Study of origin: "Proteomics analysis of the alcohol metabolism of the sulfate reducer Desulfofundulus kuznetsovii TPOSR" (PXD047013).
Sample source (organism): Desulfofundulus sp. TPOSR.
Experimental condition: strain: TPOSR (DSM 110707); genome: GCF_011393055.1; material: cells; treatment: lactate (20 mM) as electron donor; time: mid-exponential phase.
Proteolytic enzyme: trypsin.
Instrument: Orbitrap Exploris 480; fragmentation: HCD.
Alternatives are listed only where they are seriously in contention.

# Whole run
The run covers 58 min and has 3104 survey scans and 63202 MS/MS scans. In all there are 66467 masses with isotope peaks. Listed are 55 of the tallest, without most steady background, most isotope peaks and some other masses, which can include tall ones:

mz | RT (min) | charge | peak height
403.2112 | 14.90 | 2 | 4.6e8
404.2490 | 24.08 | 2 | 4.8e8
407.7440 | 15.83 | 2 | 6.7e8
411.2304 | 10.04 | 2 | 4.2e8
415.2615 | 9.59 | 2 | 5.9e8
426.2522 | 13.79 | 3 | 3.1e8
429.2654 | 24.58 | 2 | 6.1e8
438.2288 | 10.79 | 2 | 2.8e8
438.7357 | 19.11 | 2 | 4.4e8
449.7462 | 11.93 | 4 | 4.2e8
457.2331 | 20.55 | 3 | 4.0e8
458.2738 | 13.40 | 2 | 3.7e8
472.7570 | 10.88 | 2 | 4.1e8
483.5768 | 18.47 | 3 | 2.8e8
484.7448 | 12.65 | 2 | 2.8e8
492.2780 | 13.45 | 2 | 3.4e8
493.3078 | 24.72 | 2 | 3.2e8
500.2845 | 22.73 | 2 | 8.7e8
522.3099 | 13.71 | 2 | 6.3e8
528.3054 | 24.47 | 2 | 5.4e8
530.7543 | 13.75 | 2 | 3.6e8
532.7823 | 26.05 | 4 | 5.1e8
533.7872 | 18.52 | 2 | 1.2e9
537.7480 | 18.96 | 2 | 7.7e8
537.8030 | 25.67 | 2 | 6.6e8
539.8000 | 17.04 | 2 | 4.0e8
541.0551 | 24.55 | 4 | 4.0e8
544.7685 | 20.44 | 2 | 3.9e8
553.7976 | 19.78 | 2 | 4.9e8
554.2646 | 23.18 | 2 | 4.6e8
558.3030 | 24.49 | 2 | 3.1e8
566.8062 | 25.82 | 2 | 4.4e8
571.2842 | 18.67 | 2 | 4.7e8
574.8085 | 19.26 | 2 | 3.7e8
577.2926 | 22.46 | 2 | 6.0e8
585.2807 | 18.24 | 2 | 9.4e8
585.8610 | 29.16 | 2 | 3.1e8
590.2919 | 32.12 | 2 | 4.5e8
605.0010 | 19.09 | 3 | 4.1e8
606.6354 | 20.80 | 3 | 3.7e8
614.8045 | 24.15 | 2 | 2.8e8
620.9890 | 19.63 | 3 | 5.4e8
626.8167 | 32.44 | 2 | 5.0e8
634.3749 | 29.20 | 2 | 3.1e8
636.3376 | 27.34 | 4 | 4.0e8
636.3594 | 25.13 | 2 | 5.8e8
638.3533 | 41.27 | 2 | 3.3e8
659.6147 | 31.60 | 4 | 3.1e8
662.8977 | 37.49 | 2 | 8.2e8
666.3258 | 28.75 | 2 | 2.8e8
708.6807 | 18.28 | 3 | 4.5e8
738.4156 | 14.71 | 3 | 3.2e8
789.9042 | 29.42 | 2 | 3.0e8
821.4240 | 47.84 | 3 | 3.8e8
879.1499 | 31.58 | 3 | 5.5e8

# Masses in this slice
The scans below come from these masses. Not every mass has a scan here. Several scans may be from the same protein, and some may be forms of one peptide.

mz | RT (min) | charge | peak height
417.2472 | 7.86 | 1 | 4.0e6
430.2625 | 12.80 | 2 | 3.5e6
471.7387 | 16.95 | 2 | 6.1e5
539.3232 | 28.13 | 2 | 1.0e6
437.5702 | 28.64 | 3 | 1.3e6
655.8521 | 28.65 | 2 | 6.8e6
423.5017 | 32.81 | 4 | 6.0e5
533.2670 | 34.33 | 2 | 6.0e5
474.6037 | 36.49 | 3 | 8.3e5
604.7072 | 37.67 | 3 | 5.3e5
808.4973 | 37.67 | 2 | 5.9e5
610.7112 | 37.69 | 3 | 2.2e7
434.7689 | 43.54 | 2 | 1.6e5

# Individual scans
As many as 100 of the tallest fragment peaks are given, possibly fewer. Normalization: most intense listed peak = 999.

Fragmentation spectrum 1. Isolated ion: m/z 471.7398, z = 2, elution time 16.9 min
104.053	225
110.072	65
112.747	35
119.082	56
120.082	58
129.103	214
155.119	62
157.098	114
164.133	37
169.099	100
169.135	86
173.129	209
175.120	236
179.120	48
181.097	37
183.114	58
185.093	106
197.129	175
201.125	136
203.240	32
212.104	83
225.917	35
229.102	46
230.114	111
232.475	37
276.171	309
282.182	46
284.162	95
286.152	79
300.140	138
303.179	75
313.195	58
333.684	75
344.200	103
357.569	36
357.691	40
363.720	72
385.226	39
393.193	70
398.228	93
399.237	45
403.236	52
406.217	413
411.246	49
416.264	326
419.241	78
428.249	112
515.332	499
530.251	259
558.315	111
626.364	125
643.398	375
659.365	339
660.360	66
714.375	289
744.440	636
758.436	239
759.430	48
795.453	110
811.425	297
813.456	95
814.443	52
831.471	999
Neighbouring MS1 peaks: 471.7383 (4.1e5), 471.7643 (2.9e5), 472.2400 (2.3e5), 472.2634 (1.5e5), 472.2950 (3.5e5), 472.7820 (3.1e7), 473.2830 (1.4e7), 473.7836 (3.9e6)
Hits: {"MPAIHMSR": 0.99}
Fragment assignments:
  104.053 immonium M
  110.072 immonium H
  175.120 y1
  229.102 b2
  282.182 int. PAI
  300.140 b3
  357.691 y6^2
  393.193 y3
  406.217 y7^2
  419.241 int. PAIH
  530.251 y4
  714.375 y6
  811.425 y7

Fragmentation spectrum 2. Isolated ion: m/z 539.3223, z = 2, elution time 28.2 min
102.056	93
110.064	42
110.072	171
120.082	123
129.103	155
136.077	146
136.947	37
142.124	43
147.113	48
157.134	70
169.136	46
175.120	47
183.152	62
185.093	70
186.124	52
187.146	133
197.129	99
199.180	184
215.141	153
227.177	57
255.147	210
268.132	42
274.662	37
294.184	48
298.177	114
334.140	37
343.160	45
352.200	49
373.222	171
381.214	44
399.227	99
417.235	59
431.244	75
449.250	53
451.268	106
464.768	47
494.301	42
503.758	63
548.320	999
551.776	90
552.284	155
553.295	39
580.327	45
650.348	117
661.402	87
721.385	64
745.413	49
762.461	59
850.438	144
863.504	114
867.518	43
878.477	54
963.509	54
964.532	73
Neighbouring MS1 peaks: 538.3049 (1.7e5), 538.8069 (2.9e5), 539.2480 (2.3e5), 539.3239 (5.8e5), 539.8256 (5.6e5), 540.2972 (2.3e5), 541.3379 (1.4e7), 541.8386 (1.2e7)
Hits: {"LTTTLPPVHV": 0.99}
Fragment assignments:
  110.072 immonium H
  187.146 a2
  197.129 b2-H2O
  215.141 b2
  255.147 y2
  274.662 y5^2
  294.184 int. PPV
  298.177 b3-H2O
  399.227 b4-H2O
  417.235 b4
  431.244 int. PPVH
  451.268 y4
  548.320 y5
  661.402 y6
  762.461 y7
  863.504 y8
  964.532 y9

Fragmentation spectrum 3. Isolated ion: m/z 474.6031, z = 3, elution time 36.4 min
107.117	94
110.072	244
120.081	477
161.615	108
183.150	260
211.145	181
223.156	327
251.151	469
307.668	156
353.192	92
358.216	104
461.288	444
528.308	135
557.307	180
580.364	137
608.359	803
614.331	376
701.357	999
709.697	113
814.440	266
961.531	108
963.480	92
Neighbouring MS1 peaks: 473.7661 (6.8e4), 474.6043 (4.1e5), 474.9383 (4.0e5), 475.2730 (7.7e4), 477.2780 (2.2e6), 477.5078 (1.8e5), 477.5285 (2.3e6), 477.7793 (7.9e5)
Hits: {"HLPLFLSGLT[Dehydrated]EGR": 0.55, "HLPLFLSGLTE[Dehydrated]GR": 0.30}
Positional isomers that this scan does not fully resolve.
Fragment assignments, assuming the first:
  110.072 immonium H
  120.081 immonium F
  183.150 int. LP-CO
  211.145 int. LP
  223.156 a2
  251.151 b2
  307.668 y6^2
  358.216 int. PLF
  461.288 b4
  557.307 y5
  580.364 a5
  608.359 b5
  614.331 y6
  701.357 y7
  814.440 y8

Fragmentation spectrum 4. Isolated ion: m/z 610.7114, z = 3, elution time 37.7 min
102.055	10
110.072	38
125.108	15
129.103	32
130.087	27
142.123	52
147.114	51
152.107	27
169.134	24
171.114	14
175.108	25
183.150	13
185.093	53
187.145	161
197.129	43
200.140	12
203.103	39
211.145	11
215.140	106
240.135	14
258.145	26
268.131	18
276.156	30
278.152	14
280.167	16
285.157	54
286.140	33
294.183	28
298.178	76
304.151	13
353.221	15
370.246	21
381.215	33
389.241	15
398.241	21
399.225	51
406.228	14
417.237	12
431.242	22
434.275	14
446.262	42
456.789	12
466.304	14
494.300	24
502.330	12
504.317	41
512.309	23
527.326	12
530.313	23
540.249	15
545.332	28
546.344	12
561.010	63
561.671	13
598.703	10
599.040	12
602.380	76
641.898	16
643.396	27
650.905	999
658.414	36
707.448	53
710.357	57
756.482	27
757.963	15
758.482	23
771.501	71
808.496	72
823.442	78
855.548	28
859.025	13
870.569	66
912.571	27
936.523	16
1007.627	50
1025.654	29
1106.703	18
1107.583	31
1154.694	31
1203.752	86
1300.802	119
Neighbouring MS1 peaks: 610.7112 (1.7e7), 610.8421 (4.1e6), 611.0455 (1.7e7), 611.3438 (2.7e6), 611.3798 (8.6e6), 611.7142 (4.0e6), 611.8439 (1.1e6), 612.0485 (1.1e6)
Against scan 2, this peptide measures about 752.48 Da heavier. Shared peaks include that scan's b2 and b4. Moved by the same mass, divided by the ion's charge: that scan's y2 to 1007.627 (y9 here), y4 to 1203.752 (y11 here), y5 to 1300.802 (y12 here), y5^2 to 650.905 (y12^2 here).
Hits: {"LTTTLPPVHVIIVGLEK": 0.99}
Fragment assignments:
  102.055 immonium E
  110.072 immonium H
  129.103 y1-H2O
  130.087 y1-NH3
  147.114 y1
  171.114 int. GL
  175.108 int. TT-CO
  183.150 int. LP-CO
  185.093 int. TT-H2O
  187.145 a2
  197.129 b2-H2O
  203.103 int. TT
  211.145 int. LP
  215.140 b2
  258.145 y2-H2O
  276.156 y2
  286.140 int. TTT-H2O
  294.183 int. PPV
  298.178 b3-H2O
  304.151 int. TTT
  389.241 y3
  399.225 b4-H2O
  417.237 b4
  431.242 int. PPVH
  446.262 y4
  504.317 y9^2
  512.309 b5-H2O
  527.326 y5-H2O
  530.313 int. PPVHV
  545.332 y5
  546.344 int. PVHVI
  602.380 y11^2
  641.898 y12-H2O^2
  643.396 b12^2
  650.905 y12^2
  658.414 y6
  707.448 y13^2
  771.501 y7
  808.496 y15^2
  859.025 y16^2
  870.569 y8
  1007.627 y9
  1106.703 y10
  1154.694 b11-H2O
  1203.752 y11
  1300.802 y12

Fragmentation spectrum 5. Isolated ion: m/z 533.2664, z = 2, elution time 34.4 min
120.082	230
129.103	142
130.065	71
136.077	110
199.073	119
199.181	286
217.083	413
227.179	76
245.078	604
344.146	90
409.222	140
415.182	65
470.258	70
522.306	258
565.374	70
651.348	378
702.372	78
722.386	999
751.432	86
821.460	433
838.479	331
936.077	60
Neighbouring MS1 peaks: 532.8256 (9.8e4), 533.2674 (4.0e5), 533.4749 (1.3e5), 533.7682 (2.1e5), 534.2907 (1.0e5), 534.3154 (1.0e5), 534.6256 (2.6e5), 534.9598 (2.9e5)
Hits: {"N[Deamidated]EVAEIFSR": 0.98}
Fragment assignments:
  120.082 immonium F
  217.083 a2
  245.078 b2
  344.146 b3
  409.222 y3
  415.182 b4
  522.306 y4
  651.348 y5
  722.386 y6
  821.460 y7

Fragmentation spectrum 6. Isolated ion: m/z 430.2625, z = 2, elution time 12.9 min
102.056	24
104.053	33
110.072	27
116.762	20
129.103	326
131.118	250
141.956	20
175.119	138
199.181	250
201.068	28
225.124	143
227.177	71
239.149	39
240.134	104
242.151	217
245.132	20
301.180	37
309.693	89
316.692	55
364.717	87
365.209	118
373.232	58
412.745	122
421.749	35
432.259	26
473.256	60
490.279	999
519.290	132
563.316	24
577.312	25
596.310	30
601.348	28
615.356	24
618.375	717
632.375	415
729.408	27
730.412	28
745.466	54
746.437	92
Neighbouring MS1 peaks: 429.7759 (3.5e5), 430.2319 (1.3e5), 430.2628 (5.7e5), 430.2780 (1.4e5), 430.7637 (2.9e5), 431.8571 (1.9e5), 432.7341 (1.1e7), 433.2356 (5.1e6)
Hits: {"LQKPFAR": 0.80}
Fragment assignments:
  175.119 y1
  225.124 b2-NH3
  242.151 b2
  245.132 int. PF
  301.180 y5-NH3^2
  309.693 y5^2
  365.209 y6-NH3^2
  421.749 parent-NH3^2
  473.256 y4-NH3
  490.279 y4
  601.348 y5-NH3
  618.375 y5
  729.408 y6-NH3
  746.437 y6

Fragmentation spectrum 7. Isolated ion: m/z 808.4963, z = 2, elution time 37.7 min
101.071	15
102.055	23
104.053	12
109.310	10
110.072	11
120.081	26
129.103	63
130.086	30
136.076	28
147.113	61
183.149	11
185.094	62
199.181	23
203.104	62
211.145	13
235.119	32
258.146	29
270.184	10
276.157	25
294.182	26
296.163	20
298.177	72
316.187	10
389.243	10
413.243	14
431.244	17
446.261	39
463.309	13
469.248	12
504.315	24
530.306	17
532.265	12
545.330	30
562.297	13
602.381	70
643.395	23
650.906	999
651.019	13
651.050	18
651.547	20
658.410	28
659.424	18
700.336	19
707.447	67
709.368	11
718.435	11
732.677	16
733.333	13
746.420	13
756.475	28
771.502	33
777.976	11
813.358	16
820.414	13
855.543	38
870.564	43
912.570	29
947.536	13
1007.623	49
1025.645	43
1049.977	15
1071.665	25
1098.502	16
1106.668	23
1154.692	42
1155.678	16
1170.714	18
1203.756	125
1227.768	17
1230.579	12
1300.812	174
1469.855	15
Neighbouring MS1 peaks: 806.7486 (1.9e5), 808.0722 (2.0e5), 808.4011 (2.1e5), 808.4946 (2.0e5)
Against scan 4, this peptide measures about 214.13 Da lighter. The two peak together, so the shorter may have broken off the longer in the ion source. Shared peaks include scan 4's y8, y9, y9^2, y11, y11^2, y12, y12^2 and y13^2. Shifted by that mass: that scan's b4 to 203.104 (b2 here).
Hits: {"TTLPPVHVIIVGLEK": 0.99}
Fragment assignments:
  102.055 immonium E
  110.072 immonium H
  129.103 y1-H2O
  130.086 y1-NH3
  147.113 y1
  183.149 int. LP-CO
  185.094 b2-H2O
  203.104 b2
  211.145 int. LP
  258.146 y2-H2O
  270.184 int. IVG
  276.157 y2
  294.182 int. PPV
  298.177 b3-H2O
  316.187 b3
  389.243 y3
  413.243 b4
  431.244 int. PPVH
  446.261 y4
  504.315 y9^2
  545.330 y5
  602.381 y11^2
  643.395 int. PPVHVI
  650.906 y12^2
  658.410 y6
  659.424 int. PVHVII
  707.447 y13^2
  746.420 b7
  771.502 y7
  870.564 y8
  1007.623 y9
  1071.665 b10
  1170.714 b11
  1203.756 y11
  1227.768 b12
  1300.812 y12
  1469.855 b14

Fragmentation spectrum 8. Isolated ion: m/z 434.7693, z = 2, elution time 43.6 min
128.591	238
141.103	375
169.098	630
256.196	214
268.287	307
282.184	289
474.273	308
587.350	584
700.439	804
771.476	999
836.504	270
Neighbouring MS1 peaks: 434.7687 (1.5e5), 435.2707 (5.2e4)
Hits: {"PALIGELR": 0.99}
Fragment assignments:
  141.103 a2
  169.098 b2
  282.184 b3
  474.273 y4
  587.350 y5
  700.439 y6
  771.476 y7

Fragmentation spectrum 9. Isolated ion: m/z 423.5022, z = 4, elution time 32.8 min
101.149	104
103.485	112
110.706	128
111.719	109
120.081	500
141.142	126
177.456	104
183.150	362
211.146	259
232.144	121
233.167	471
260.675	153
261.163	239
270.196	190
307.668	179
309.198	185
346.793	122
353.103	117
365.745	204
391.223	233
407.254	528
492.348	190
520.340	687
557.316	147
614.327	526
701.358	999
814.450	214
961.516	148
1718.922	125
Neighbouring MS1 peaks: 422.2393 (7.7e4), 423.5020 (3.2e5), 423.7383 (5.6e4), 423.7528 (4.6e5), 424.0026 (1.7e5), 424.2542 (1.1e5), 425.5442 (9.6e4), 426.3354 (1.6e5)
Hits: {"IRHLPLFLSGLT[Dehydrated]EGR": 0.60, "IRHLPLFLSGLTE[Dehydrated]GR": 0.30}
Positional isomers that this scan does not fully resolve.
Fragment assignments, assuming the first:
  120.081 immonium F
  183.150 int. LP-CO
  211.146 int. LP
  232.144 y2
  233.167 int. LF-CO
  260.675 b4^2
  261.163 int. LF
  270.196 b2
  307.668 y6^2
  309.198 b5^2
  365.745 b6^2
  407.254 b3
  520.340 b4
  557.316 y5
  614.327 y6
  701.358 y7
  814.450 y8
  961.516 y9

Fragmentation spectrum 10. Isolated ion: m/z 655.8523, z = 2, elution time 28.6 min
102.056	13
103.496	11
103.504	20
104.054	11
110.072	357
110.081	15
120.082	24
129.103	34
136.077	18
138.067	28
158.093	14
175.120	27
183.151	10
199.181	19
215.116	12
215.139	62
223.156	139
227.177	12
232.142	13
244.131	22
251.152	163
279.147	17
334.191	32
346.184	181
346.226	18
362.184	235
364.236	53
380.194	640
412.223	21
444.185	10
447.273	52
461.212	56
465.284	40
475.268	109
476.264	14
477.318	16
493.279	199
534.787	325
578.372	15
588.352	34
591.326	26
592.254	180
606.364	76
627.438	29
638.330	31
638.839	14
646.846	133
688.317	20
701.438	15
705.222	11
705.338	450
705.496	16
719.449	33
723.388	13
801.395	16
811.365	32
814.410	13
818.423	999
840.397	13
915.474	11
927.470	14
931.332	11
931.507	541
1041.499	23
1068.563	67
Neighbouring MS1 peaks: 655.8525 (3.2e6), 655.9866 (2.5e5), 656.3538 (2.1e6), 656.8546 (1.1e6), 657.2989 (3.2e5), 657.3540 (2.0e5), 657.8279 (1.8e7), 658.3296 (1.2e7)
Hits: {"ELHIILMDNGR": 0.99}
Fragment assignments:
  102.056 a1
  104.054 immonium M
  110.072 immonium H
  158.093 y1-NH3
  175.120 y1
  199.181 int. II-CO
  215.116 y2-NH3
  215.139 a2
  223.156 int. LH-CO
  227.177 int. II
  232.142 y2
  251.152 int. LH
  346.184 y3
  362.184 b3-H2O
  364.236 int. LHI
  380.194 b3
  444.185 y4-NH3
  461.212 y4
  465.284 a4
  475.268 b4-H2O
  477.318 int. LHII
  493.279 b4
  534.787 y9^2
  578.372 a5
  588.352 b5-H2O
  591.326 y10^2
  592.254 y5
  606.364 b5
  646.846 parent-H2O^2
  688.317 y6-NH3
  701.438 b6-H2O
  705.338 y6
  719.449 b6
  801.395 y7-NH3
  818.423 y7
  931.507 y8
  1068.563 y9

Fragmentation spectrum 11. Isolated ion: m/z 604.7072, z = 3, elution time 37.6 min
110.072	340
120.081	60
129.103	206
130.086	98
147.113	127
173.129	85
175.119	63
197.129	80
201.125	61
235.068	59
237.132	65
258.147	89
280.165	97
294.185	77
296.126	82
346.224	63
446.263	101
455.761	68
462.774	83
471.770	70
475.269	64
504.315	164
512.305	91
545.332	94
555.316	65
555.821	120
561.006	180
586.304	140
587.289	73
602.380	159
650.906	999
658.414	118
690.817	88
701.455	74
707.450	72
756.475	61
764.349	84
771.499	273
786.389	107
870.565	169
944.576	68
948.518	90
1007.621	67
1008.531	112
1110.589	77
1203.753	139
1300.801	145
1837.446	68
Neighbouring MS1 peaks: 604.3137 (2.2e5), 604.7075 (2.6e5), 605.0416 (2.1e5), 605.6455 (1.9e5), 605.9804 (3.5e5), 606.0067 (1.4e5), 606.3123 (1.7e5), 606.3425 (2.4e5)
Against scan 4, this peptide measures about 18.01 Da lighter. Shared peaks include scan 4's y8, y9, y9^2, y11, y11^2, y12, y12^2 and y13^2. Shifted by that mass: that scan's b2 to 197.129.
Hits: {"LT[Dehydrated]TTLPPVHVIIVGLEK": 0.65, "LTT[Dehydrated]TLPPVHVIIVGLEK": 0.20}
Positional isomers that this scan does not fully resolve.
Fragment assignments, assuming the first:
  110.072 immonium H
  129.103 y1-H2O
  130.086 y1-NH3
  147.113 y1
  197.129 b2
  258.147 y2-H2O
  280.165 b3-H2O
  446.263 y4
  462.774 b9-H2O^2
  471.770 b9^2
  504.315 y9^2
  512.305 b5
  545.332 y5
  602.380 y11^2
  650.906 y12^2
  658.414 y6
  707.450 y13^2
  771.499 y7
  870.565 y8
  1007.621 y9
  1203.753 y11
  1300.801 y12

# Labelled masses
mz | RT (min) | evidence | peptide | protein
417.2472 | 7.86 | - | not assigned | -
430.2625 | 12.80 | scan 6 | LQKPFAR (uncertain) | Iron-sulfur cluster-binding protein (A0A1M6B7J8), if the peptide is right
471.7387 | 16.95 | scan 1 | MPAIHMSR | Iron-sulfur cluster-binding protein (A0A1M6B7J8)
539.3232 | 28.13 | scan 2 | LTTTLPPVHV | Iron-sulfur cluster-binding protein (A0A1M6B7J8)
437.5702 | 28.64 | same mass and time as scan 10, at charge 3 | ELHIILMDNGR | Iron-sulfur cluster-binding protein (A0A1M6B7J8)
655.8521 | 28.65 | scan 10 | ELHIILMDNGR | Iron-sulfur cluster-binding protein (A0A1M6B7J8)
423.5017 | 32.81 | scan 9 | IRHLPLFLSGLT[Dehydrated]EGR (site uncertain) | Iron-sulfur cluster-binding protein (A0A1M6B7J8)
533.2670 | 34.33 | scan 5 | N[Deamidated]EVAEIFSR | Iron-sulfur cluster-binding protein (A0A1M6B7J8)
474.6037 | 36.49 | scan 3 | HLPLFLSGLT[Dehydrated]EGR (site uncertain) | Iron-sulfur cluster-binding protein (A0A1M6B7J8)
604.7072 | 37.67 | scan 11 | LT[Dehydrated]TTLPPVHVIIVGLEK (site uncertain) | Iron-sulfur cluster-binding protein (A0A1M6B7J8)
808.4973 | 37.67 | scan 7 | TTLPPVHVIIVGLEK | Iron-sulfur cluster-binding protein (A0A1M6B7J8)
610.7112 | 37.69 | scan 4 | LTTTLPPVHVIIVGLEK | Iron-sulfur cluster-binding protein (A0A1M6B7J8)
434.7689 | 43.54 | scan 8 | PALIGELR | Iron-sulfur cluster-binding protein (A0A1M6B7J8)

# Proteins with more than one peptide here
- Scans 1, 2, 3, 4, 5, 7, 8, 9, 10 and 11: 9 peptides of Iron-sulfur cluster-binding protein (SAMN02745219_00336, A0A1M6B7J8, Desulfofundulus thermosubterraneus). These scans cover residues 150-166, 222-238, 287-297, 378-385 and 432-446 of its 718 residues. Scan 6 may belong here too.